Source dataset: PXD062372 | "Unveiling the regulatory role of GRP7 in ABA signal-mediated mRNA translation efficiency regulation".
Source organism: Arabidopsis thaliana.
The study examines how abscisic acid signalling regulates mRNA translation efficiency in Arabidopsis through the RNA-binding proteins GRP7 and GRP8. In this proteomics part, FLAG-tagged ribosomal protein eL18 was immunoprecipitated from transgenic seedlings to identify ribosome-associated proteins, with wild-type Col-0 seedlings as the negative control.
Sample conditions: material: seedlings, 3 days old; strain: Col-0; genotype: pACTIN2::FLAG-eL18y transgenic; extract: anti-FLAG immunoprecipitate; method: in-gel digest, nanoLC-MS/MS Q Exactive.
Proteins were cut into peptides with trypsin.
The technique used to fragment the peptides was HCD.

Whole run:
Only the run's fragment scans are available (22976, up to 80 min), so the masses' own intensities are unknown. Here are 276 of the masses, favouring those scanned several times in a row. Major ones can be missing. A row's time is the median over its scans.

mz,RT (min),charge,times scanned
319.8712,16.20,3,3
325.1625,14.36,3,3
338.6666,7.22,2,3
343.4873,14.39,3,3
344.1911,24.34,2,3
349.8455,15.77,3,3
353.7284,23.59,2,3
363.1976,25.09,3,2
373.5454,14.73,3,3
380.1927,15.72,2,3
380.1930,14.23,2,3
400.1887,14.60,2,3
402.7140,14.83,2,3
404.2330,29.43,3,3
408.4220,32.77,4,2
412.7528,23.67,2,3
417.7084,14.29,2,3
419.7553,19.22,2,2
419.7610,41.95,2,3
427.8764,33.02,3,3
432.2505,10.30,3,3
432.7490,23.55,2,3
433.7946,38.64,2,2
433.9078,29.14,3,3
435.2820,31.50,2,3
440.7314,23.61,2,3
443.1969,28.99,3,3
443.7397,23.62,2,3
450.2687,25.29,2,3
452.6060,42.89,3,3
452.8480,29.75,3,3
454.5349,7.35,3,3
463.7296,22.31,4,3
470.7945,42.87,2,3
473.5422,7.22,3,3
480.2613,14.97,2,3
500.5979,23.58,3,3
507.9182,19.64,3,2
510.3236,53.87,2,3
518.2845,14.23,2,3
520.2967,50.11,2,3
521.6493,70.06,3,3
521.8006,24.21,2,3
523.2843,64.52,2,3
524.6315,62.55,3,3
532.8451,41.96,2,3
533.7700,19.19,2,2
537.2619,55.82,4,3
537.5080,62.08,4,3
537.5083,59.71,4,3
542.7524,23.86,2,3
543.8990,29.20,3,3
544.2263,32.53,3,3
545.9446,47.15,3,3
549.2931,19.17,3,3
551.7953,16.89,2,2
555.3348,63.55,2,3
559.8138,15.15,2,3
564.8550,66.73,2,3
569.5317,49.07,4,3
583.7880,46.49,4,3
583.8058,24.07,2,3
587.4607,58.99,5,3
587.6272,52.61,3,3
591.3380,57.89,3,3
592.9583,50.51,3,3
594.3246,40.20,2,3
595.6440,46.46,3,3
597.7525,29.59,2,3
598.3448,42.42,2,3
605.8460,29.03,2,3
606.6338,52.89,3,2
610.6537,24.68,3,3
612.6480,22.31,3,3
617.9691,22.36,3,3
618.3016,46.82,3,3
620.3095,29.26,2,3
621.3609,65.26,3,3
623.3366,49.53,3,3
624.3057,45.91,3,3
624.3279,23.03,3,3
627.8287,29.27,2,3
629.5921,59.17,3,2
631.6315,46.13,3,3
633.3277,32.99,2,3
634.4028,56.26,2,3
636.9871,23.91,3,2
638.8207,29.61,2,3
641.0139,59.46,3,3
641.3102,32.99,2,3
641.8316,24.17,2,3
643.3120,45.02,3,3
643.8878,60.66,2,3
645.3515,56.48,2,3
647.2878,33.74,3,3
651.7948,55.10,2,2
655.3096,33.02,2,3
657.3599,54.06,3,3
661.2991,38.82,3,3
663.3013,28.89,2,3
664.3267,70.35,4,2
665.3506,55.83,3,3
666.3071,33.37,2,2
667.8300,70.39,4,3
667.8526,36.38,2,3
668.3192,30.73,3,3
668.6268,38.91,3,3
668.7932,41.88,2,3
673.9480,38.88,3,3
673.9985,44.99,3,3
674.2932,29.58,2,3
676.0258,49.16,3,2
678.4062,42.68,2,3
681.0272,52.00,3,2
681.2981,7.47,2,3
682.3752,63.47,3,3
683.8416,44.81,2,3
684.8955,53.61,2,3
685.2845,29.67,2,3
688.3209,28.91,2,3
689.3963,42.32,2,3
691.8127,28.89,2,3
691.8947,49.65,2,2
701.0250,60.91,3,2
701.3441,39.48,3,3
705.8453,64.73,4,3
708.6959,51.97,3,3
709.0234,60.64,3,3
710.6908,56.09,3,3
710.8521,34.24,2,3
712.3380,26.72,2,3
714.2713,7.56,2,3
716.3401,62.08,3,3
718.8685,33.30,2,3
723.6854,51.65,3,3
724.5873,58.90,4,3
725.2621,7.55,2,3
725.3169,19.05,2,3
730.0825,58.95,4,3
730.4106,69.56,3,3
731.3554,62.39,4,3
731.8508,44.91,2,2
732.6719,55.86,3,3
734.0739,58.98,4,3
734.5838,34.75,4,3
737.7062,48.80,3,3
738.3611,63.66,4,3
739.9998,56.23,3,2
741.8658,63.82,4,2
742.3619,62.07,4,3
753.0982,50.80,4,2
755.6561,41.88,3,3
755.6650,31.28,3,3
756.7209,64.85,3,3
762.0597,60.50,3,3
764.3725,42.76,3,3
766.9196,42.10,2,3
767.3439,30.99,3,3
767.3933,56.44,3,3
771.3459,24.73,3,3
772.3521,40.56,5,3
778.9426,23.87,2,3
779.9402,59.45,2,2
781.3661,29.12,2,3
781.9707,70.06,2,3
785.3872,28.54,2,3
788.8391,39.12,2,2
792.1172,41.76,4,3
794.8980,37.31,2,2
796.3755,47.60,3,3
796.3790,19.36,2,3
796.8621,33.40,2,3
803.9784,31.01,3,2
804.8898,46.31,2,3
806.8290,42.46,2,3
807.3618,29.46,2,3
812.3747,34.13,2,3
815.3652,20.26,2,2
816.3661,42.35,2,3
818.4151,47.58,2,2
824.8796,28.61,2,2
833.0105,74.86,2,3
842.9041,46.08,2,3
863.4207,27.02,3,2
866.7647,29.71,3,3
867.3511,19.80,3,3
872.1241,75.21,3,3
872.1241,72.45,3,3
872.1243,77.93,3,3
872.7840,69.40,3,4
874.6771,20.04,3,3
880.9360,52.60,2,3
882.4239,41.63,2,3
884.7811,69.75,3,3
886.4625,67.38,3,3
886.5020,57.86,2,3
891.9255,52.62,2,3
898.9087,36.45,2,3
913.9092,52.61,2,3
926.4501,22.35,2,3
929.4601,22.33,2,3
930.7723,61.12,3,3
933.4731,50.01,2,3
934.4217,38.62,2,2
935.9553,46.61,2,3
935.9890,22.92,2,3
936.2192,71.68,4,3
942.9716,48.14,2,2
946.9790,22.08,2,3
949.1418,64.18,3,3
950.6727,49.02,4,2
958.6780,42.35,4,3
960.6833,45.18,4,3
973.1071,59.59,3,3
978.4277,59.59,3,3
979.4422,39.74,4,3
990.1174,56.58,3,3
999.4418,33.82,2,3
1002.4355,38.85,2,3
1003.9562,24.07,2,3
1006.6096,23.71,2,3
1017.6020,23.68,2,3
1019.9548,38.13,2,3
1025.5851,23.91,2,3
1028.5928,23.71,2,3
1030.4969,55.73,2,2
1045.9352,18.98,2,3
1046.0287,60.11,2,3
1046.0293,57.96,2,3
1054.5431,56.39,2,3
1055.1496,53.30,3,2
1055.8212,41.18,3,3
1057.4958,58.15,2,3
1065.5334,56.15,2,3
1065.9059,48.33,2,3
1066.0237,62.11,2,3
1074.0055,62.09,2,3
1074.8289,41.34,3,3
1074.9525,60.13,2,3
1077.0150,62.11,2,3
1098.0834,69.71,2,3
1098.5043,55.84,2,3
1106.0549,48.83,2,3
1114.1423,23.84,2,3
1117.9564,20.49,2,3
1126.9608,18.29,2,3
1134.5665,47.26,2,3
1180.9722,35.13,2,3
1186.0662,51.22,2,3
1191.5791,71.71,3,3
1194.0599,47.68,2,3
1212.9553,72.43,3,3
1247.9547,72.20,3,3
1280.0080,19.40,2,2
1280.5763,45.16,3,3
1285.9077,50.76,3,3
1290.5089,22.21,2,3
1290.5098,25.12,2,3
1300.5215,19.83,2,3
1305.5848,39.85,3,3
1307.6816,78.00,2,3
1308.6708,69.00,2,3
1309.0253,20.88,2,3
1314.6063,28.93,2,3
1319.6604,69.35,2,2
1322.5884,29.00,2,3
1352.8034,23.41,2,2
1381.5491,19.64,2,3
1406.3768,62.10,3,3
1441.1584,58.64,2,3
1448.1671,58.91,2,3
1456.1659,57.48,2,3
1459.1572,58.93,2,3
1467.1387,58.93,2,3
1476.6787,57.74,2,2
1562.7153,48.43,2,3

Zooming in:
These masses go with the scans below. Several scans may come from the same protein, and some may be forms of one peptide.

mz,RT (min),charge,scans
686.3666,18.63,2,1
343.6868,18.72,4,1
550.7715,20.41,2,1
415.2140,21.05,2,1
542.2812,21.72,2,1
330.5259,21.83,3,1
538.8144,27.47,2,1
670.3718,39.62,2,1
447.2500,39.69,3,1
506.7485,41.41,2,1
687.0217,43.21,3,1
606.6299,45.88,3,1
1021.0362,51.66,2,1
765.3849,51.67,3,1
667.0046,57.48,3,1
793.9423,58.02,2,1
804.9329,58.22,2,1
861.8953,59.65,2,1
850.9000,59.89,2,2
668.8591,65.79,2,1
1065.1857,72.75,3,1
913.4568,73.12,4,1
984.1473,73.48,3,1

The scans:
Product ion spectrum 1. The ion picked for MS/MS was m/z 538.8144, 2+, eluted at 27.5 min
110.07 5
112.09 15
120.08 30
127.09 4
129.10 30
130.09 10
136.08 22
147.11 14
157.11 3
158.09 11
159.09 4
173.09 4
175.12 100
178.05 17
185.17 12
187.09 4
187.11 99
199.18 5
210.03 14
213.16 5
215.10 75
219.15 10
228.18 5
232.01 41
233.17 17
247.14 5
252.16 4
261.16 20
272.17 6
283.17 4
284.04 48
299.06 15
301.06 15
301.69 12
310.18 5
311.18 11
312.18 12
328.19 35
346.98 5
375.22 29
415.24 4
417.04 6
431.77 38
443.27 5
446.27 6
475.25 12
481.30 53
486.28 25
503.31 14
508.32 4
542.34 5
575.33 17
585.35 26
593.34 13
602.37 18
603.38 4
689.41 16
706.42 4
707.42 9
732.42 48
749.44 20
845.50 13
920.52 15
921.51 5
Assignments: 175.12 -> y(1) +R, 503.31 -> y(4) +ATR, 252.16 -> y(4) 2+, 602.37 -> y(5) +V, 301.69 -> y(5) 2+, 749.44 -> y(6) +F, 375.22 -> y(6) 2+, 431.77 -> y(7) 2+ +I, 481.30 -> y(8) 2+ +V, 215.10 -> b(2) +DV, 328.19 -> b(3) +I, 475.25 -> b(4) +F, 157.11 -> y(1)-H2O, 158.09 -> y(1)-NH3, 415.24 -> y(3)-NH3, 486.28 -> y(4)-NH3, 585.35 -> y(5)-NH3, 732.42 -> y(6)-NH3, 845.50 -> y(7)-NH3, 310.18 -> b(3)-H2O, 187.11 -> a(2), 173.09 -> int(AT), 185.17 -> int(VI-CO), 213.16 -> int(VI), 219.15 -> int(FV-CO), 233.17 -> int(IF-CO), 247.14 -> int(FV), 261.16 -> int(IF), 112.09 -> imm(R-NH3), 120.08 -> imm(F)
Peptide: DVIFVATRR - very high
Protein: Small ribosomal subunit protein eS7y (RPS7B, Q9M885)

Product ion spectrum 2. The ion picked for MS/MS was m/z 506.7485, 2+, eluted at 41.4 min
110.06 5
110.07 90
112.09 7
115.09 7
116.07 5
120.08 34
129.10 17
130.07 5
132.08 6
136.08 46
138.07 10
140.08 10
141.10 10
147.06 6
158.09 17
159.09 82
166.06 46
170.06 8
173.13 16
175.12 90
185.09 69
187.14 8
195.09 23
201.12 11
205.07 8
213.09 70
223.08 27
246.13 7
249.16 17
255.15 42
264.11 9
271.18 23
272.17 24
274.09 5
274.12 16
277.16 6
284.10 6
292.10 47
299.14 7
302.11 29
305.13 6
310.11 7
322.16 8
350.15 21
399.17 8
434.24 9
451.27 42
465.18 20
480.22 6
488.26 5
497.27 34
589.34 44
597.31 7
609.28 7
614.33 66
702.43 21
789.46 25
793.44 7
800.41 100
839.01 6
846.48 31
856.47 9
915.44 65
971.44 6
Assignments: 175.12 -> y(1) +R, 451.27 -> y(3) +YI, 614.33 -> y(4) +Y, 800.41 -> y(5) +W, 915.44 -> y(6) +D, 213.09 -> b(2) +PD, 399.17 -> b(3) +W, 158.09 -> y(1)-NH3, 271.18 -> y(2)-NH3, 434.24 -> y(3)-NH3, 185.09 -> a(2), 249.16 -> int(YI-CO), 274.12 -> int(DW-CO), 277.16 -> int(YI), 302.11 -> int(DW), 322.16 -> int(WY-CO), 350.15 -> int(WY), 465.18 -> int(DWY), 112.09 -> imm(R-NH3), 136.08 -> imm(Y), 159.09 -> imm(W)
Peptide: PDWYYIR - very high
Protein: Small ribosomal subunit protein eS19z (RPS19A, Q9SGA6) (or a close relative)

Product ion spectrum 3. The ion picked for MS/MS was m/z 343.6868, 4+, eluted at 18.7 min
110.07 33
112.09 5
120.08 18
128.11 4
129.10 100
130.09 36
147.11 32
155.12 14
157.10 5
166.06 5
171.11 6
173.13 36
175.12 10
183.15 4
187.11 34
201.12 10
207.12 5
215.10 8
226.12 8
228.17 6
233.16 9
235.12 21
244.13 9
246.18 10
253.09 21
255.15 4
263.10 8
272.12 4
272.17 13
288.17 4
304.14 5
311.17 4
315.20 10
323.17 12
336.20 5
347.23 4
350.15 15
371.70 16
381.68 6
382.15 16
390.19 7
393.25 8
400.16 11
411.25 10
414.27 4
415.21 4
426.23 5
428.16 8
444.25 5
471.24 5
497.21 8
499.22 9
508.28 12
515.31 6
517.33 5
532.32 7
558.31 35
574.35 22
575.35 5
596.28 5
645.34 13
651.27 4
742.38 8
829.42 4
Assignments: 147.11 -> y(1) +K, 246.18 -> y(2) +V, 393.25 -> y(3) +F, 508.28 -> y(4) +D, 645.34 -> y(5) +H, 323.17 -> y(5) 2+, 742.38 -> y(6) +P, 371.70 -> y(6) 2+, 829.42 -> y(7) +S, 415.21 -> y(7) 2+, 201.12 -> b(2) +TV, 444.25 -> b(4) +KD, 129.10 -> y(1)-H2O, 130.09 -> y(1)-NH3, 228.17 -> y(2)-H2O, 426.23 -> b(4)-H2O, 173.13 -> a(2), 350.15 -> int(PHD), 400.16 -> int(HDF), 497.21 -> int(PHDF), 596.28 -> int(PHDFV), 110.07 -> imm(H), 120.08 -> imm(F)
Peptide: TVKDVSPHDFVK - very high
Protein: Small ribosomal subunit protein eS19z (RPS19A, Q9SGA6) (or a close relative)

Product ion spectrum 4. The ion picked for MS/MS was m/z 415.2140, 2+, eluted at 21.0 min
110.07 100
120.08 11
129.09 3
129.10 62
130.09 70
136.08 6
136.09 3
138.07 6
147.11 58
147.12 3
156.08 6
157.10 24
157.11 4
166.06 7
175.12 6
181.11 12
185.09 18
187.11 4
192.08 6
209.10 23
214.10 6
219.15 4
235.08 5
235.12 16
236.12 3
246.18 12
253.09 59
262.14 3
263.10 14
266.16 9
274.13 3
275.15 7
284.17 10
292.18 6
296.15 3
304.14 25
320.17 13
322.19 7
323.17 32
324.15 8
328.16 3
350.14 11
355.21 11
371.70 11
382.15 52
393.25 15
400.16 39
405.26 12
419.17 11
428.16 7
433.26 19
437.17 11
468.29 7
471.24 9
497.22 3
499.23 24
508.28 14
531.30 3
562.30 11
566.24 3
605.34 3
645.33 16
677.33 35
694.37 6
Relative to scan 3, this peptide measures about 542.30 Da lighter. Shared peaks include that scan's y(1), y(2), y(3), y(4), y(5), y(5) 2+ and y(6) 2+.
Assignments: 147.11 -> y(1) +K, 246.18 -> y(2) +V, 393.25 -> y(3) +F, 508.28 -> y(4) +D, 645.33 -> y(5) +H, 323.17 -> y(5) 2+, 371.70 -> y(6) 2+ +P, 185.09 -> b(2) +SP, 437.17 -> b(4) +HD, 129.10 -> y(1)-H2O, 130.09 -> y(1)-NH3, 304.14 -> b(3)-H2O, 419.17 -> b(4)-H2O, 566.24 -> b(5)-H2O, 157.10 -> a(2), 235.12 -> int(PH), 253.09 -> int(HD), 263.10 -> int(DF), 350.14 -> int(PHD), 400.16 -> int(HDF), 497.22 -> int(PHDF), 499.23 -> int(HDFV), 110.07 -> imm(H), 120.08 -> imm(F)
Peptide: SPHDFVK - very high
Protein: Small ribosomal subunit protein eS19z (RPS19A, Q9SGA6) (or a close relative)

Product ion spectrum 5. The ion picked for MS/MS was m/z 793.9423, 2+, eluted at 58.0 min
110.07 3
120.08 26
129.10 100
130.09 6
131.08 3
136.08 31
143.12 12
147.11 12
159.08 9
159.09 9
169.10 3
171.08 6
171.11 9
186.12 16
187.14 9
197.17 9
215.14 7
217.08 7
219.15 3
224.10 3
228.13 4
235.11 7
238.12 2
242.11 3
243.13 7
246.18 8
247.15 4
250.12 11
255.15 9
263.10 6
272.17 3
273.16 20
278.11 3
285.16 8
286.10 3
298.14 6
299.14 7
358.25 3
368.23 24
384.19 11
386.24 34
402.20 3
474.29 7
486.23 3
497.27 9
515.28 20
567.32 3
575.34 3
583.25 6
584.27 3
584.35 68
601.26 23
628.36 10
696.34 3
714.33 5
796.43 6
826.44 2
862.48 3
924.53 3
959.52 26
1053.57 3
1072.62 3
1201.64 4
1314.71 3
Assignments: 147.11 -> y(1) +K, 246.18 -> y(2) +V, 474.29 -> y(4) +DI, 575.34 -> y(5) +T, 959.52 -> y(8) +PTW, 1201.64 -> y(10) +EL, 273.16 -> b(3) +SGK, 386.24 -> b(4) +I, 515.28 -> b(5) +E, 628.36 -> b(6) +L, 129.10 -> y(1)-H2O, 130.09 -> y(1)-NH3, 255.15 -> b(3)-H2O, 368.23 -> b(4)-H2O, 497.27 -> b(5)-H2O, 358.25 -> a(4), 486.23 -> int(PTWT), 601.26 -> int(PTWTD), 159.09 -> imm(W)
Peptide: SGKIELPTWTDIVK - very high
Protein: Small ribosomal subunit protein eS19z (RPS19A, Q9SGA6)

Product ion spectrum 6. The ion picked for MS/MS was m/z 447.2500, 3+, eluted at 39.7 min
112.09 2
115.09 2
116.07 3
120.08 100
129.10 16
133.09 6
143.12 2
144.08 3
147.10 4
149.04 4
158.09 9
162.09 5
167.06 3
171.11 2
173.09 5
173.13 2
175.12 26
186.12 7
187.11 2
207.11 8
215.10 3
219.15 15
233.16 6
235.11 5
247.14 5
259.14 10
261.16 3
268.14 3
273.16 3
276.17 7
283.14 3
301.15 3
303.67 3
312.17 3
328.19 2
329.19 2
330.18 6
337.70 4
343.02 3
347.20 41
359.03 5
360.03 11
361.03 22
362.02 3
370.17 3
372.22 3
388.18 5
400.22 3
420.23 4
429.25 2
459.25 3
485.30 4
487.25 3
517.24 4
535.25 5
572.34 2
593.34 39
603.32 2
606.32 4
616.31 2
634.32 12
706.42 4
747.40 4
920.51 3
Assignments: 175.12 -> y(1) +R, 276.17 -> y(2) +T, 347.20 -> y(3) +A, 593.34 -> y(5) +FV, 706.42 -> y(6) +I, 920.51 -> y(8) +DV, 235.11 -> b(2) +FS, 420.23 -> b(4) +GK, 535.25 -> b(5) +D, 634.32 -> b(6) +V, 747.40 -> b(7) +I, 158.09 -> y(1)-NH3, 259.14 -> y(2)-NH3, 329.19 -> y(3)-H2O, 330.18 -> y(3)-NH3, 429.25 -> y(4)-NH3, 517.24 -> b(5)-H2O, 616.31 -> b(6)-H2O, 207.11 -> a(2), 606.32 -> a(6), 143.12 -> int(VA-CO), 171.11 -> int(VA), 173.09 -> int(AT), 186.12 -> int(GK), 187.11 -> int(DV-CO), 215.10 -> int(DV), 219.15 -> int(FV-CO), 233.16 -> int(IF-CO), 247.14 -> int(FV), 261.16 -> int(IF), 273.16 -> int(SGK), 301.15 -> int(GKD), 328.19 -> int(DVI), 388.18 -> int(SGKD), 400.22 -> int(GKDV), 112.09 -> imm(R-NH3), 120.08 -> imm(F)
Peptide: FSGKDVIFVATR - very high
Protein: Small ribosomal subunit protein eS7y (RPS7B, Q9M885)

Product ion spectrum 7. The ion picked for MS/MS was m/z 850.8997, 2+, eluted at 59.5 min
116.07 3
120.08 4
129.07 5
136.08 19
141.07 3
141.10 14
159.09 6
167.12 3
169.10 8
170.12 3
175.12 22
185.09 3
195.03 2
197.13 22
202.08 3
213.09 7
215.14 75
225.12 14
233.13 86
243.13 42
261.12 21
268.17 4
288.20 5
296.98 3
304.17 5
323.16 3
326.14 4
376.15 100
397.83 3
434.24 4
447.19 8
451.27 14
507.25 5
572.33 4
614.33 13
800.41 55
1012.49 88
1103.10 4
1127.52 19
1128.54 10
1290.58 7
Compared with scan 2, this peptide measures about 688.30 Da heavier. Shared peaks include that scan's y(1), y(3), y(4) and y(5).
Assignments: 175.12 -> y(1) +R, 288.20 -> y(2) +I, 451.27 -> y(3) +Y, 614.33 -> y(4) +Y, 800.41 -> y(5) +W, 1012.49 -> y(7) +PD, 1127.52 -> y(8) +D, 1290.58 -> y(9) +Y, 243.13 -> b(2) +EL, 434.24 -> y(3)-NH3, 225.12 -> b(2)-H2O, 215.14 -> a(2), 141.10 -> int(AP-CO), 169.10 -> int(AP), 185.09 -> int(DP-CO), 213.09 -> int(DP), 233.13 -> int(PY-CO), 261.12 -> int(PY), 376.15 -> int(PYD), 447.19 -> int(APYD), 136.08 -> imm(Y), 159.09 -> imm(W)
Peptide: ELAPYDPDWYYIR - very high
Protein: Small ribosomal subunit protein eS19z (RPS19A, Q9SGA6) (or a close relative)

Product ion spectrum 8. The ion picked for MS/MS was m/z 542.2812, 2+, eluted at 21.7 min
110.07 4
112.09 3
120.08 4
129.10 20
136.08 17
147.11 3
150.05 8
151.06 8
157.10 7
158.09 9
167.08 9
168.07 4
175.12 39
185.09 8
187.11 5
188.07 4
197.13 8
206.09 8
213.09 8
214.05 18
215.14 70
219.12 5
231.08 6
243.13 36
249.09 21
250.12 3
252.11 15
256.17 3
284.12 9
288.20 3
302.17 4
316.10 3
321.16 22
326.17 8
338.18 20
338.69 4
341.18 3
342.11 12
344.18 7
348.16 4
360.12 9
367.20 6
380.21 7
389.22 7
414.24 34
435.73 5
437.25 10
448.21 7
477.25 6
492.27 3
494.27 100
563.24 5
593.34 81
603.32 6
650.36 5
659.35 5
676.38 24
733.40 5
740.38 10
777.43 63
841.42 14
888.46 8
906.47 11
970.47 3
Assignments: 175.12 -> y(1) +R, 338.18 -> y(2) +Y, 437.25 -> y(3) +V, 494.27 -> y(4) +G, 593.34 -> y(5) +V, 740.38 -> y(6) +M(ox), 841.42 -> y(7) +T, 970.47 -> y(8) +E, 243.13 -> b(2) +LE, 344.18 -> b(3) +T, 158.09 -> y(1)-NH3, 321.16 -> y(2)-NH3, 477.25 -> y(4)-NH3, 676.38 -> y(6)-CH4SO, 777.43 -> y(7)-CH4SO, 906.47 -> y(8)-CH4SO, 326.17 -> b(3)-H2O, 215.14 -> a(2), 129.10 -> int(VG-CO), 157.10 -> int(VG), 231.08 -> int(TM(ox)-H2O), 249.09 -> int(TM(ox)), 256.17 -> int(VGV), 348.16 -> int(TM(ox)V), 112.09 -> imm(R-NH3), 136.08 -> imm(Y)
Peptide: LETM(ox)VGVYR - very high
Protein: Small ribosomal subunit protein eS7y (RPS7B, Q9M885) (or a close relative)

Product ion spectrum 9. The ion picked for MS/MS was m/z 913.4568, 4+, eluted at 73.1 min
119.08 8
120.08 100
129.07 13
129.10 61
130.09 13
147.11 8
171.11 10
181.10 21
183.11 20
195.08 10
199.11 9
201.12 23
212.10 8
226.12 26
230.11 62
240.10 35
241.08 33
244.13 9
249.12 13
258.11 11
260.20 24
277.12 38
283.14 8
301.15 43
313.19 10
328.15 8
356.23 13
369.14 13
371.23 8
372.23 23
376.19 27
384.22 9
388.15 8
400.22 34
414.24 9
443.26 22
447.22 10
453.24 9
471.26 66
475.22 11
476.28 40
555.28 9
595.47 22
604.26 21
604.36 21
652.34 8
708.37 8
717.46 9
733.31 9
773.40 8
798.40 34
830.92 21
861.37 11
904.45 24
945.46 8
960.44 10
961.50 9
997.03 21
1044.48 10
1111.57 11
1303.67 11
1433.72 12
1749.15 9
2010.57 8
Assignments: 147.11 -> y(1) +K, 260.20 -> y(2) +L, 476.28 -> y(4) +SE, 604.36 -> y(5) +K, 717.46 -> y(6) +L, 1303.67 -> y(11), 652.34 -> y(11) 2+, 773.40 -> y(13) 2+ +LE, 830.92 -> y(14) 2+ +D, 904.45 -> y(15) 2+ +F, 244.13 -> b(2) +DK, 301.15 -> b(3) +G, 400.22 -> b(4) +V, 471.26 -> b(5) +A, 798.40 -> b(8) +PTE, 945.46 -> b(9) +F, 129.10 -> y(1)-H2O, 130.09 -> y(1)-NH3, 371.23 -> y(3)-H2O, 708.37 -> y(12)-NH3 2+, 226.12 -> b(2)-H2O, 283.14 -> b(3)-H2O, 453.24 -> b(5)-H2O, 1044.48 -> b(19)-H2O 2+, 372.23 -> a(4), 443.26 -> a(5), 171.11 -> int(VA), 181.10 -> int(PT-H2O), 183.11 -> int(VT-H2O), 199.11 -> int(PT), 201.12 -> int(VT), 212.10 -> int(TQ-H2O), 230.11 -> int(TQ), 240.10 -> int(EQ-H2O), 249.12 -> int(EF-CO), 258.11 -> int(EQ), 277.12 -> int(EF), 313.19 -> int(QAL), 328.15 -> int(PTE), 356.23 -> int(KGVA), 376.19 -> int(LFD), 414.24 -> int(TQAL), 447.22 -> int(ALFD), 475.22 -> int(PTEF), 604.26 -> int(PTEFE), 733.31 -> int(PTEFEE), 120.08 -> imm(F)
Peptide: DKGVAPTEFEEQVTQALFDLENTNQELKSELK - high
Protein: Small ribosomal subunit protein eS7y (RPS7B, Q9M885)

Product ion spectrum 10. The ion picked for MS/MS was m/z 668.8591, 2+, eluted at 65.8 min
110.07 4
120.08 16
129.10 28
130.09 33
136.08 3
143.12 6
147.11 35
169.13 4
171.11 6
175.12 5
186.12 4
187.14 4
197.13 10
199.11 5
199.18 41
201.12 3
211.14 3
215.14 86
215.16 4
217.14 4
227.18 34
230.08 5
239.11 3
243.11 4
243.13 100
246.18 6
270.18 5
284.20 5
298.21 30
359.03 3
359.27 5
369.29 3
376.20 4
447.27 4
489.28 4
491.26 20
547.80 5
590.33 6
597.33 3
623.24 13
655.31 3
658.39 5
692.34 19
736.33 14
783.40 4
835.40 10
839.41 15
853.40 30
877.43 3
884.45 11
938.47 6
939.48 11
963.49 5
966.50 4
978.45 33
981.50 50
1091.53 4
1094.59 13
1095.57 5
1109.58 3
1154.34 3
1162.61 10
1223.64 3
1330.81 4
Assignments: 147.11 -> y(1) +K, 246.18 -> y(2) +V, 359.27 -> y(3) +I, 597.33 -> y(5) +TD(na), 783.40 -> y(6) +W, 884.45 -> y(7) +T, 981.50 -> y(8) +P, 491.26 -> y(8) 2+, 1094.59 -> y(9) +L, 547.80 -> y(9) 2+, 1223.64 -> y(10) +E, 243.13 -> b(2) +IE, 978.45 -> b(8), 1091.53 -> b(9) +I, 129.10 -> y(1)-H2O, 130.09 -> y(1)-NH3, 963.49 -> y(8)-H2O, 215.14 -> a(2), 171.11 -> int(PT-CO), 199.11 -> int(PT), 211.14 -> int(LP), 623.24 -> int(PTWTD(na)), 736.33 -> int(PTWTD(na)I)
Peptide: IELPTWTDIVK and a sodium ion in place of a proton (+21.982 Da), position not fixed by the fragments - high
Protein: Small ribosomal subunit protein eS19z (RPS19A, Q9SGA6)

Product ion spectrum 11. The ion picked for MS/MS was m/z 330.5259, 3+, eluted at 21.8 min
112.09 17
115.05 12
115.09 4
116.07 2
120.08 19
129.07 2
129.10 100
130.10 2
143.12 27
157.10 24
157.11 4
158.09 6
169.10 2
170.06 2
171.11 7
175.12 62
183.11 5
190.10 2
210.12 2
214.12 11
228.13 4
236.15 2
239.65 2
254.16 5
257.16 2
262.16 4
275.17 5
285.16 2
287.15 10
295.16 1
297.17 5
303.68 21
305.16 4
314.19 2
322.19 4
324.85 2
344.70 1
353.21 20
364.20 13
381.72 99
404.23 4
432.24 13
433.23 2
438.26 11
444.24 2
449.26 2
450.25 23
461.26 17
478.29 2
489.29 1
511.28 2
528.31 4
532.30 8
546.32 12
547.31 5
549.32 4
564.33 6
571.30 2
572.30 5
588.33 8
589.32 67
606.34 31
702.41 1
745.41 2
Assignments: 175.12 -> y(1) +R, 478.29 -> y(3) +FR, 239.65 -> y(3) 2+, 549.32 -> y(4) +A, 275.17 -> y(4) 2+, 606.34 -> y(5) +G, 303.68 -> y(5) 2+, 353.21 -> y(6) 2+ +V, 381.72 -> y(7) 2+ +G, 438.26 -> y(8) 2+ +L, 115.05 -> b(2) +GG, 228.13 -> b(3) +L, 285.16 -> b(4) +G, 157.11 -> y(1)-H2O, 158.09 -> y(1)-NH3, 314.19 -> y(2)-NH3, 461.26 -> y(3)-NH3, 532.30 -> y(4)-NH3, 589.32 -> y(5)-NH3, 295.16 -> y(5)-NH3 2+, 344.70 -> y(6)-NH3 2+, 745.41 -> y(7)-NH3, 210.12 -> b(3)-H2O, 257.16 -> a(4), 324.85 -> precursor-NH3 3+, 129.07 -> int(GA), 129.10 -> int(GV-CO), 143.12 -> int(GL-CO), 157.10 -> int(GV), 171.11 -> int(GL), 214.12 -> int(GVG), 432.24 -> int(GAFR), 112.09 -> imm(R-NH3), 120.08 -> imm(F)
Peptide: GGLGVGAFRR - very high
Protein: Small ribosomal subunit protein eS19z (RPS19A, Q9SGA6) (or a close relative)

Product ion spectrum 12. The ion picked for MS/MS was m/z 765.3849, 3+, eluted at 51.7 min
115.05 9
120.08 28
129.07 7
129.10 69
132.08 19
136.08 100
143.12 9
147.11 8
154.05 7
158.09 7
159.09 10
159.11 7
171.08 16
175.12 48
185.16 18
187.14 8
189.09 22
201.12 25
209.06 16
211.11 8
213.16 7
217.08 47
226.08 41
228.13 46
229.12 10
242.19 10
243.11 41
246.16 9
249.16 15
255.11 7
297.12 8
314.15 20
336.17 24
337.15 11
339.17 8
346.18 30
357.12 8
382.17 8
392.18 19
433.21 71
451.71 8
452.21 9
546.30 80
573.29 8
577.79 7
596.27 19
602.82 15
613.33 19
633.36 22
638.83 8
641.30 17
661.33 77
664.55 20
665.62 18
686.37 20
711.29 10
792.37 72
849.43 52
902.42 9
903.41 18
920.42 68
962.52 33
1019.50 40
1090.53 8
Assignments: 175.12 -> y(1) +R, 346.18 -> y(3) +GN, 433.21 -> y(4) +S, 546.30 -> y(5) +I, 661.33 -> y(6) +D, 792.37 -> y(7) +M, 920.42 -> y(8) +Q, 1019.50 -> y(9) +V, 1090.53 -> y(10) +A, 217.08 -> b(2) +SE, 573.29 -> b(5) +LKD, 686.37 -> b(6) +L, 849.43 -> b(7) +Y, 962.52 -> b(8) +I, 602.82 -> b(10) 2+ +NQ, 158.09 -> y(1)-NH3, 902.42 -> y(8)-H2O, 903.41 -> y(8)-NH3, 451.71 -> y(8)-H2O 2+, 452.21 -> y(8)-NH3 2+, 189.09 -> a(2), 201.12 -> int(IS), 228.13 -> int(IN), 229.12 -> int(DL), 242.19 -> int(LK), 243.11 -> int(NQ), 314.15 -> int(NQA), 392.18 -> int(DLY), 136.08 -> imm(Y)
Peptide: SELKDLYINQAVQMDISGNR - very high
Protein: Small ribosomal subunit protein eS7y (RPS7B, Q9M885)

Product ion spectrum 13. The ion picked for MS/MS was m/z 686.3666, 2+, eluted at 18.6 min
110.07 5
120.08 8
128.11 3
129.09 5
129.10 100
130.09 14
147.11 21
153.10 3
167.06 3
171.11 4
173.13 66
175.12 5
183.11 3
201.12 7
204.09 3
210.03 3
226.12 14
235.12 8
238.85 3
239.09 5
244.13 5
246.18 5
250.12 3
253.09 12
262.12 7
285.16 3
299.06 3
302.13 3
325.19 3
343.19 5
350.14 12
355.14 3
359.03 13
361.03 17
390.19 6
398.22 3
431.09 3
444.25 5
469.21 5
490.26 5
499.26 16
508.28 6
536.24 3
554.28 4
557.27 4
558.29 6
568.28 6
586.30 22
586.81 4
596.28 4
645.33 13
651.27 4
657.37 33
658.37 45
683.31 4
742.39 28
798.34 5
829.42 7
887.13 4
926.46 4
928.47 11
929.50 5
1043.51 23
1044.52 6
Same neutral mass as scan 3, at another charge and at about the same time. Recurring here: scan 3's b(2), b(4), y(1), y(2), y(4), y(5), y(6) and y(7).
Assignments: 147.11 -> y(1) +K, 246.18 -> y(2) +V, 508.28 -> y(4) +DF, 645.33 -> y(5) +H, 742.39 -> y(6) +P, 829.42 -> y(7) +S, 1043.51 -> y(9) +DV, 201.12 -> b(2) +TV, 444.25 -> b(4) +KD, 129.10 -> y(1)-H2O, 130.09 -> y(1)-NH3, 490.26 -> y(4)-H2O, 183.11 -> b(2)-H2O, 173.13 -> a(2), 302.13 -> int(DVS), 343.19 -> int(VKD), 350.14 -> int(PHD), 596.28 -> int(PHDFV), 110.07 -> imm(H), 120.08 -> imm(F)
Peptide: TVKDVSPHDFVK - very high
Protein: Small ribosomal subunit protein eS19z (RPS19A, Q9SGA6) (or a close relative)

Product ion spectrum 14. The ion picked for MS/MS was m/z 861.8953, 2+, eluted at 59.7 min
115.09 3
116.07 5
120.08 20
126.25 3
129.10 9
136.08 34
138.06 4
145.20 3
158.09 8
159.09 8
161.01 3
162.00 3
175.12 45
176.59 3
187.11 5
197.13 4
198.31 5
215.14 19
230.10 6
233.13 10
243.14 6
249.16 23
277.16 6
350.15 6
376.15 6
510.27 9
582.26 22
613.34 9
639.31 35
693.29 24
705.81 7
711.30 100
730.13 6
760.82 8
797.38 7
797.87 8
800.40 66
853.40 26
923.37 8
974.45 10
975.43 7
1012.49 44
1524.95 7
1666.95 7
Assignments: no assignments
Peptide: no reliable match

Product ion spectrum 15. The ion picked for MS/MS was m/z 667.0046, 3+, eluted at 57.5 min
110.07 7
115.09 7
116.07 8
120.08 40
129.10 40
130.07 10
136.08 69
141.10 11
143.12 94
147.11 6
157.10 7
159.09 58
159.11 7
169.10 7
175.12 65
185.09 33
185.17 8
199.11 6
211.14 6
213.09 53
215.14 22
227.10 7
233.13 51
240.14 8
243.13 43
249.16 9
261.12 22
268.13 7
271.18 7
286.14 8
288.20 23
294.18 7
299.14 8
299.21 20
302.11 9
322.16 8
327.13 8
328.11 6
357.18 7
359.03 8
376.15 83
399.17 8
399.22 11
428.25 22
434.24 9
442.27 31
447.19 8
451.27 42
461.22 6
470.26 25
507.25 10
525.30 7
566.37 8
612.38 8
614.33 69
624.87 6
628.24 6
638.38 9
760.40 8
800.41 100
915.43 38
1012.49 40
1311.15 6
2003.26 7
Relative to scan 7, the neutral mass is about 298.21 Da heavier. Shared peaks include scan 7's y(1), y(2), y(3), y(4), y(5) and y(7).
Assignments: 175.12 -> y(1) +R, 288.20 -> y(2) +I, 451.27 -> y(3) +Y, 614.33 -> y(4) +Y, 800.41 -> y(5) +W, 915.43 -> y(6) +D, 1012.49 -> y(7) +P, 299.21 -> b(2) +(cam)-LK, 428.25 -> b(3) +E, 612.38 -> b(5) +LA, 434.24 -> y(3)-NH3, 141.10 -> b(2)-H2O 2+, 143.12 -> a(1), 169.10 -> int(AP), 185.09 -> int(DP-CO), 213.09 -> int(DP), 215.14 -> int(EL-CO), 233.13 -> int(PY-CO), 243.13 -> int(EL), 261.12 -> int(PY), 299.14 -> int(YY-CO), 302.11 -> int(DW), 327.13 -> int(YY), 328.11 -> int(DPD), 376.15 -> int(PYD), 399.17 -> int(PDW), 442.27 -> int(KELA), 447.19 -> int(APYD), 136.08 -> imm(Y), 159.09 -> imm(W)
Peptide: (cam)-LKELAPYDPDWYYIR - moderate; else LK(cam)ELAPYDPDWYYIR - very low
Protein: Small ribosomal subunit protein eS19z (RPS19A, Q9SGA6) (or a close relative), if the peptide is right

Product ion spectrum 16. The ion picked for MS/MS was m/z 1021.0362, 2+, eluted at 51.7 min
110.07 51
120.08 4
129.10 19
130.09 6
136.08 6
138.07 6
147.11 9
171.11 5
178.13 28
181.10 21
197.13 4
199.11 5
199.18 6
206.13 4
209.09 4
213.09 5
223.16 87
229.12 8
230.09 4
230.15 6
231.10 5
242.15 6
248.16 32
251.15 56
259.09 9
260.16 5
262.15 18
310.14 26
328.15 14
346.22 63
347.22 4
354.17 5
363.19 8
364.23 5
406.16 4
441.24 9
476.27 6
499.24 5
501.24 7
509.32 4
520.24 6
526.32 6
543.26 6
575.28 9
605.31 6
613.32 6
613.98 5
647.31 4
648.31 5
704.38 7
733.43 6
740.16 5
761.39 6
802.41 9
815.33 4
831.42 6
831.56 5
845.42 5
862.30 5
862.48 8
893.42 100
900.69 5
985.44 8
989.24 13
Assignments: 147.11 -> y(1) +K, 248.16 -> y(2) +T, 363.19 -> y(3) +D, 476.27 -> y(4) +L, 605.31 -> y(5) +E, 704.38 -> y(6) +V, 251.15 -> b(2) +HI, 364.23 -> b(3) +L, 733.43 -> b(6) +QQL, 862.48 -> b(7) +E, 129.10 -> y(1)-H2O, 130.09 -> y(1)-NH3, 230.15 -> y(2)-H2O, 346.22 -> b(3)-H2O, 831.42 -> b(14)-NH3 2+, 223.16 -> a(2), 213.09 -> int(ET-H2O), 229.12 -> int(VE), 231.10 -> int(ET), 242.15 -> int(LQ), 110.07 -> imm(H)
Peptide: HILQQLETM(ox)NIVELDTK - very high
Protein: Small ribosomal subunit protein eS19z (RPS19A, Q9SGA6)

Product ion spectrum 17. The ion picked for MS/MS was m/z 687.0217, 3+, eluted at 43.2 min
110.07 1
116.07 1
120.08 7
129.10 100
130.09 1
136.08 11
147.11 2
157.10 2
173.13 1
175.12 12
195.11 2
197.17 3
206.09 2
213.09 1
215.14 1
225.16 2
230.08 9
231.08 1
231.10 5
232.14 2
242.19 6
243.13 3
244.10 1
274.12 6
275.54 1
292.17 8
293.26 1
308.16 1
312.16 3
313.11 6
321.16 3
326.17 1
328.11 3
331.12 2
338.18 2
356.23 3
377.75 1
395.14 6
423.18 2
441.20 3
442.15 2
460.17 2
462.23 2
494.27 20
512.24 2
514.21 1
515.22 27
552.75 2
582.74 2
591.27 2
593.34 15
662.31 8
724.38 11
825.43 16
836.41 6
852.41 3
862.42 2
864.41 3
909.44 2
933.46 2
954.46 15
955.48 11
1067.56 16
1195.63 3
Compared with scan 8, the neutral mass is about 975.50 Da heavier. The peaks in common include scan 8's y(1), y(2), y(4) and y(5).
Assignments: 175.12 -> y(1) +R, 338.18 -> y(2) +Y, 494.27 -> y(4) +GV, 593.34 -> y(5) +V, 724.38 -> y(6) +M, 825.43 -> y(7) +T, 954.46 -> y(8) +E, 1067.56 -> y(9) +L, 1195.63 -> y(10) +K, 852.41 -> y(14) 2+, 909.44 -> y(15) 2+ +N, 242.19 -> b(2) +LK, 356.23 -> b(3) +N, 864.41 -> b(7), 321.16 -> y(2)-NH3, 225.16 -> b(2)-NH3, 313.11 -> int(NDT-H2O), 331.12 -> int(NDT), 460.17 -> int(NDTE), 136.08 -> imm(Y)
Peptide: LKNDTEYKLETMVGVYR - very high
Protein: Small ribosomal subunit protein eS7y (RPS7B, Q9M885)

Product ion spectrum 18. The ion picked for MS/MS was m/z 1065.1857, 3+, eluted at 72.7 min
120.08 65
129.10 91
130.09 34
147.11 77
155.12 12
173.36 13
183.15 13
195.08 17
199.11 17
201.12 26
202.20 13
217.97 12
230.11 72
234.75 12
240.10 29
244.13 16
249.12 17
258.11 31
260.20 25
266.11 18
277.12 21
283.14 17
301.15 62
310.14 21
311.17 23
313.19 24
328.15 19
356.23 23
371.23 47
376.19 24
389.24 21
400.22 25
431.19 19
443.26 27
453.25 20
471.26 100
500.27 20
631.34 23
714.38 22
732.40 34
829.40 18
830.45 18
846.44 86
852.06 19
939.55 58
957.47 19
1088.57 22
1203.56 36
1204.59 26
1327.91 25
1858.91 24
Against scan 9, the neutral mass is about 457.26 Da lighter. Shared peaks include that scan's b(2), b(3), b(4), b(5), y(1) and y(2).
Assignments: 147.11 -> y(1) +K, 260.20 -> y(2) +L, 389.24 -> y(3) +E, 631.34 -> y(5) +NQ, 732.40 -> y(6) +T, 846.44 -> y(7) +N, 1088.57 -> y(9) +LE, 244.13 -> b(2) +DK, 301.15 -> b(3) +G, 400.22 -> b(4) +V, 471.26 -> b(5) +A, 1203.56 -> b(11), 129.10 -> y(1)-H2O, 130.09 -> y(1)-NH3, 371.23 -> y(3)-H2O, 500.27 -> y(4)-NH3, 714.38 -> y(6)-H2O, 829.40 -> y(7)-NH3, 957.47 -> y(8)-H2O, 283.14 -> b(3)-H2O, 453.25 -> b(5)-H2O, 443.26 -> a(5), 199.11 -> int(PT), 201.12 -> int(VT), 230.11 -> int(TQ), 240.10 -> int(EQ-H2O), 249.12 -> int(EF-CO), 258.11 -> int(EQ), 277.12 -> int(EF), 310.14 -> int(PTE-H2O), 313.19 -> int(QAL), 328.15 -> int(PTE), 356.23 -> int(KGVA), 376.19 -> int(LFD), 120.08 -> imm(F)
Peptide: DKGVAPTEFEEQVTQALFDLENTNQELK - high
Protein: Small ribosomal subunit protein eS7y (RPS7B, Q9M885)

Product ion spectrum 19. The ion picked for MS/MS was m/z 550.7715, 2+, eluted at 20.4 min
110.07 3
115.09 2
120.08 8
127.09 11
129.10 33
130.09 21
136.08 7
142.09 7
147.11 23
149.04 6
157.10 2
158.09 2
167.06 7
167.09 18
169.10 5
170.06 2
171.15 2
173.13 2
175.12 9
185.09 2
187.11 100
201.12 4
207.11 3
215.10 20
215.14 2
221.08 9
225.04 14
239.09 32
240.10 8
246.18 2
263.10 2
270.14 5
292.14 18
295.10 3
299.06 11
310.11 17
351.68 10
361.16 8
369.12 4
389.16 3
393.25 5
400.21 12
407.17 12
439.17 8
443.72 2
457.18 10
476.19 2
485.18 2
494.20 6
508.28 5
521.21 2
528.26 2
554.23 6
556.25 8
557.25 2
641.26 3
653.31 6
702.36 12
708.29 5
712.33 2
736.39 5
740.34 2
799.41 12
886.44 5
Relative to scan 4, the neutral mass is about 271.11 Da heavier. Recurring here: that scan's y(1), y(2), y(3) and y(4). Shifted by that mass: scan 4's b(4) to 708.29 (b(6) here).
Assignments: 147.11 -> y(1) +K, 246.18 -> y(2) +V, 393.25 -> y(3) +F, 508.28 -> y(4) +D, 702.36 -> y(5) +H(cam), 351.68 -> y(5) 2+, 799.41 -> y(6) +P, 400.21 -> y(6) 2+, 886.44 -> y(7) +S, 443.72 -> y(7) 2+, 215.10 -> b(2) +DV, 708.29 -> b(6), 129.10 -> y(1)-H2O, 130.09 -> y(1)-NH3, 187.11 -> a(2), 157.10 -> int(SP-CO), 185.09 -> int(SP), 263.10 -> int(DF), 292.14 -> int(PH(cam)), 310.11 -> int(H(cam)D), 407.17 -> int(PH(cam)D), 457.18 -> int(H(cam)DF), 494.20 -> int(SPH(cam)D), 554.23 -> int(PH(cam)DF), 556.25 -> int(H(cam)DFV), 653.31 -> int(PH(cam)DFV), 110.07 -> imm(H), 120.08 -> imm(F)
Peptide: DVSPH(cam)DFVK - moderate
Protein: Small ribosomal subunit protein eS19z (RPS19A, Q9SGA6) (or a close relative), if the peptide is right

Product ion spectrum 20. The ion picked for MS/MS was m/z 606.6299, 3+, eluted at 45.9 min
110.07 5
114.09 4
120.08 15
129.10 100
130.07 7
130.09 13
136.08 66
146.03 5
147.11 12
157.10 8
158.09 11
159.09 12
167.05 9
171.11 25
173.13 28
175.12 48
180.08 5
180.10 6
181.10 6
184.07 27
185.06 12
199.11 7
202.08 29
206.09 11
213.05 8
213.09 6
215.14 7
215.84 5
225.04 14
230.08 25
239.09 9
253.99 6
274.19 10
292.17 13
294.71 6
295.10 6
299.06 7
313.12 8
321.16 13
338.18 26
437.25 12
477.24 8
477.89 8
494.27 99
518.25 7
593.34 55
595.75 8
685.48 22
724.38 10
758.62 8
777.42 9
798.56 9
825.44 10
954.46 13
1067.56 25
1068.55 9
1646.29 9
Compared with scan 17, the neutral mass is about 241.18 Da lighter. Recurring here: that scan's y(1), y(2), y(4), y(5), y(6), y(7) and y(9).
Assignments: 175.12 -> y(1) +R, 338.18 -> y(2) +Y, 437.25 -> y(3) +V, 494.27 -> y(4) +G, 593.34 -> y(5) +V, 724.38 -> y(6) +M, 825.44 -> y(7) +T, 1067.56 -> y(9) +LE, 230.08 -> b(2) +ND, 158.09 -> y(1)-NH3, 321.16 -> y(2)-NH3, 477.24 -> y(4)-NH3, 213.05 -> b(2)-NH3, 313.12 -> b(3)-H2O, 202.08 -> a(2), 129.10 -> int(VG-CO), 157.10 -> int(VG), 292.17 -> int(YK), 136.08 -> imm(Y)
Peptide: NDTEYKLETMVGVYR - very high
Protein: Small ribosomal subunit protein eS7y (RPS7B, Q9M885)

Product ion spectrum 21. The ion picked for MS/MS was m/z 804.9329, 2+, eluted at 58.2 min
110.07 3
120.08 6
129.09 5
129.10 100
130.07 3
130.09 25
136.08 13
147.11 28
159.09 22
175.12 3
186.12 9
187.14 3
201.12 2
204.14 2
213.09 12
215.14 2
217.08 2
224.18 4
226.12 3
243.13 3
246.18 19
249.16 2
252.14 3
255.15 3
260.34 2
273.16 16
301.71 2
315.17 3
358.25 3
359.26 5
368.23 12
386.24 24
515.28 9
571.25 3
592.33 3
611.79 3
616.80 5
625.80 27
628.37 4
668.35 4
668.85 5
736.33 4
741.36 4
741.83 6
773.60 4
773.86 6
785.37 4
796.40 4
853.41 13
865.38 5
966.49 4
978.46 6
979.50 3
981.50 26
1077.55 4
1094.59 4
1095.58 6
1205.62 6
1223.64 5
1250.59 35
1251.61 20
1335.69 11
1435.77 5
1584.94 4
Compared with scan 5, this peptide measures about 21.98 Da heavier. Recurring here: scan 5's b(3), b(4), b(5), b(6), y(1) and y(2). Shifted by that mass: that scan's y(8) to 981.50, y(10) to 1223.64.
Assignments: 147.11 -> y(1) +K, 246.18 -> y(2) +V, 359.26 -> y(3) +I, 981.50 -> y(8), 1094.59 -> y(9) +L, 1223.64 -> y(10) +E, 668.85 -> y(11) 2+ +I, 273.16 -> b(3) +SGK, 386.24 -> b(4) +I, 515.28 -> b(5) +E, 628.37 -> b(6) +L, 1250.59 -> b(11), 625.80 -> b(11) 2+, 129.10 -> y(1)-H2O, 130.09 -> y(1)-NH3, 1077.55 -> y(9)-NH3, 1205.62 -> y(10)-H2O, 255.15 -> b(3)-H2O, 368.23 -> b(4)-H2O, 1095.58 -> b(10)-H2O, 616.80 -> b(11)-H2O 2+, 358.25 -> a(4), 186.12 -> int(GK), 215.14 -> int(IE-CO), 243.13 -> int(IE), 736.33 -> int(PTWTD(na)I), 159.09 -> imm(W)
Peptide: SGKIELPTWTDIVK, carrying a sodium ion in place of a proton (+21.982 Da) at an undetermined site - high
Protein: Small ribosomal subunit protein eS19z (RPS19A, Q9SGA6)

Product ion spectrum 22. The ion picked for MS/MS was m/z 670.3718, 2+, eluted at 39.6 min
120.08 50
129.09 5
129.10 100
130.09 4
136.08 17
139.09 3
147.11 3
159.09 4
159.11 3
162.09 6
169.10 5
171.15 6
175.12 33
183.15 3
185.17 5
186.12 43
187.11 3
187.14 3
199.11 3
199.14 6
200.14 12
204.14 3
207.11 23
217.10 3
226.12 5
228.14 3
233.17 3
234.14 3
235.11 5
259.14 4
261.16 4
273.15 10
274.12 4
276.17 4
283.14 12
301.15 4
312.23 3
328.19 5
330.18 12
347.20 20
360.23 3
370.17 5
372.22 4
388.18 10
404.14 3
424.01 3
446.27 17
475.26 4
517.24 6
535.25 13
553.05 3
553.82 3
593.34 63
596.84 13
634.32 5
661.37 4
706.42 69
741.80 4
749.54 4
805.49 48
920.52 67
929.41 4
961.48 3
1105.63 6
Same neutral mass as scan 6, at another charge and at about the same time. Shared peaks include that scan's b(5), b(6), y(1), y(2), y(3), y(5), y(6) and y(8).
Assignments: 175.12 -> y(1) +R, 276.17 -> y(2) +T, 347.20 -> y(3) +A, 446.27 -> y(4) +V, 593.34 -> y(5) +F, 706.42 -> y(6) +I, 805.49 -> y(7) +V, 920.52 -> y(8) +D, 1105.63 -> y(10) +GK, 596.84 -> y(11) 2+ +S, 235.11 -> b(2) +FS, 535.25 -> b(5) +GKD, 634.32 -> b(6) +V, 259.14 -> y(2)-NH3, 330.18 -> y(3)-NH3, 217.10 -> b(2)-H2O, 274.12 -> b(3)-H2O, 517.24 -> b(5)-H2O, 207.11 -> a(2), 661.37 -> precursor-H2O 2+, 186.12 -> int(GK), 233.17 -> int(IF-CO), 261.16 -> int(IF), 273.15 -> int(SGK), 301.15 -> int(GKD), 328.19 -> int(DVI), 360.23 -> int(VIF), 388.18 -> int(SGKD), 475.26 -> int(DVIF), 120.08 -> imm(F)
Peptide: FSGKDVIFVATR - very high
Protein: Small ribosomal subunit protein eS7y (RPS7B, Q9M885)

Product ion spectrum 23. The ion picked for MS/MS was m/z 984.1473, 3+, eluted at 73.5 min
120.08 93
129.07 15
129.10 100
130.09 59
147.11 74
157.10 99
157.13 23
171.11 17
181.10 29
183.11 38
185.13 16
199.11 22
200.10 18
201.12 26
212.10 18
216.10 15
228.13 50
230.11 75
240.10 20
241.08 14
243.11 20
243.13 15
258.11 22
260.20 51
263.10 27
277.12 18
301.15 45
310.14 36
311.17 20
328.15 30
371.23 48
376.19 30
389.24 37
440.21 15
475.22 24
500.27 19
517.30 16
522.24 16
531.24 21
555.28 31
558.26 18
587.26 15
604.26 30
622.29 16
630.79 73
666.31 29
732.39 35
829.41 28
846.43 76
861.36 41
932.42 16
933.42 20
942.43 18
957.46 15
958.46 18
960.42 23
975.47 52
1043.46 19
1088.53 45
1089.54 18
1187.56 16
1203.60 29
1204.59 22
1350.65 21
Compared with scan 18, this peptide measures about 243.12 Da lighter. Recurring here: that scan's y(1), y(2), y(3), y(6) and y(7). Moved by the same mass: scan 18's b(5) to 228.13 (b(3) here).
Assignments: 147.11 -> y(1) +K, 260.20 -> y(2) +L, 389.24 -> y(3) +E, 517.30 -> y(4) +Q, 732.39 -> y(6) +TN, 846.43 -> y(7) +N, 975.47 -> y(8) +E, 1350.65 -> y(11) +FDL, 157.10 -> b(2) +GV, 228.13 -> b(3) +A, 555.28 -> b(6) +PTE, 960.42 -> b(9) +FEE, 1187.56 -> b(11) +QV, 130.09 -> y(1)-NH3, 371.23 -> y(3)-H2O, 500.27 -> y(4)-NH3, 829.41 -> y(7)-NH3, 957.46 -> y(8)-H2O, 129.10 -> a(2), 157.13 -> int(AL-CO), 171.11 -> int(VA), 181.10 -> int(PT-H2O), 183.11 -> int(VT-H2O), 185.13 -> int(AL), 199.11 -> int(PT), 200.10 -> int(QA), 201.12 -> int(VT), 212.10 -> int(TQ-H2O), 216.10 -> int(NT), 230.11 -> int(TQ), 240.10 -> int(EQ-H2O), 243.11 -> int(NQ), 243.13 -> int(LE), 258.11 -> int(EQ), 263.10 -> int(FD), 277.12 -> int(EF), 301.15 -> int(TQA), 310.14 -> int(PTE-H2O), 328.15 -> int(PTE), 376.19 -> int(LFD), 475.22 -> int(PTEF), 604.26 -> int(PTEFE), 120.08 -> imm(F)
Peptide: GVAPTEFEEQVTQALFDLENTNQELK - very high
Protein: Small ribosomal subunit protein eS7y (RPS7B, Q9M885)

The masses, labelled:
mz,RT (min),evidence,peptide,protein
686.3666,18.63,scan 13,TVKDVSPHDFVK,RPS19A (or a close relative)
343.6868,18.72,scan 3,TVKDVSPHDFVK,RPS19A (or a close relative)
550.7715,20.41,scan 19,DVSPH(cam)DFVK (uncertain),"RPS19A (or a close relative), if the peptide is right"
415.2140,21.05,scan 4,SPHDFVK,RPS19A (or a close relative)
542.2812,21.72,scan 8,LETM(ox)VGVYR,RPS7B (or a close relative)
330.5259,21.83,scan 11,GGLGVGAFRR,RPS19A (or a close relative)
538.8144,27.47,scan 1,DVIFVATRR,RPS7B
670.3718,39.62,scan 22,FSGKDVIFVATR,RPS7B
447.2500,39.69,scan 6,FSGKDVIFVATR,RPS7B
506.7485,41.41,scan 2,PDWYYIR,RPS19A (or a close relative)
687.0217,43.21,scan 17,LKNDTEYKLETMVGVYR,RPS7B
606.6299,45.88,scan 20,NDTEYKLETMVGVYR,RPS7B
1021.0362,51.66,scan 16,HILQQLETM(ox)NIVELDTK,RPS19A
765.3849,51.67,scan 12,SELKDLYINQAVQMDISGNR,RPS7B
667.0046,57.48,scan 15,(cam)-LKELAPYDPDWYYIR (uncertain),"RPS19A (or a close relative), if the peptide is right"
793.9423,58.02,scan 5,SGKIELPTWTDIVK,RPS19A
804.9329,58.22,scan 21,SGKIELPTWTDIVK with a sodium ion in place of a proton (+21.982 Da); the site is not settled,RPS19A
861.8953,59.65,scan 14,unknown,-
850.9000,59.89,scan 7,ELAPYDPDWYYIR,RPS19A (or a close relative)
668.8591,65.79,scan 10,"IELPTWTDIVK and a sodium ion in place of a proton (+21.982 Da), position not fixed by the fragments",RPS19A
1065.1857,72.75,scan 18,DKGVAPTEFEEQVTQALFDLENTNQELK,RPS7B
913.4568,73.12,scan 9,DKGVAPTEFEEQVTQALFDLENTNQELKSELK,RPS7B
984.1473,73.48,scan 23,GVAPTEFEEQVTQALFDLENTNQELK,RPS7B

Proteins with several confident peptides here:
- Scans 1, 6, 8, 9, 12, 17, 18, 20, 22 and 23: 9 peptides of Small ribosomal subunit protein eS7y (RPS7B, Q9M885). These scans cover residues 11-58, 88-100 and 159-175 of its 191 residues. 1 of the peptides could also come from a close relative.
- Scans 2, 3, 4, 5, 7, 10, 11, 13, 16 and 21: 8 peptides of Small ribosomal subunit protein eS19z (RPS19A, Q9SGA6). These scans cover residues 6-17, 26-39, 45-57, 69-78 and 103-119 of its 143 residues. 5 of the peptides could also come from a close relative. Scans 15 and 19 may belong here too.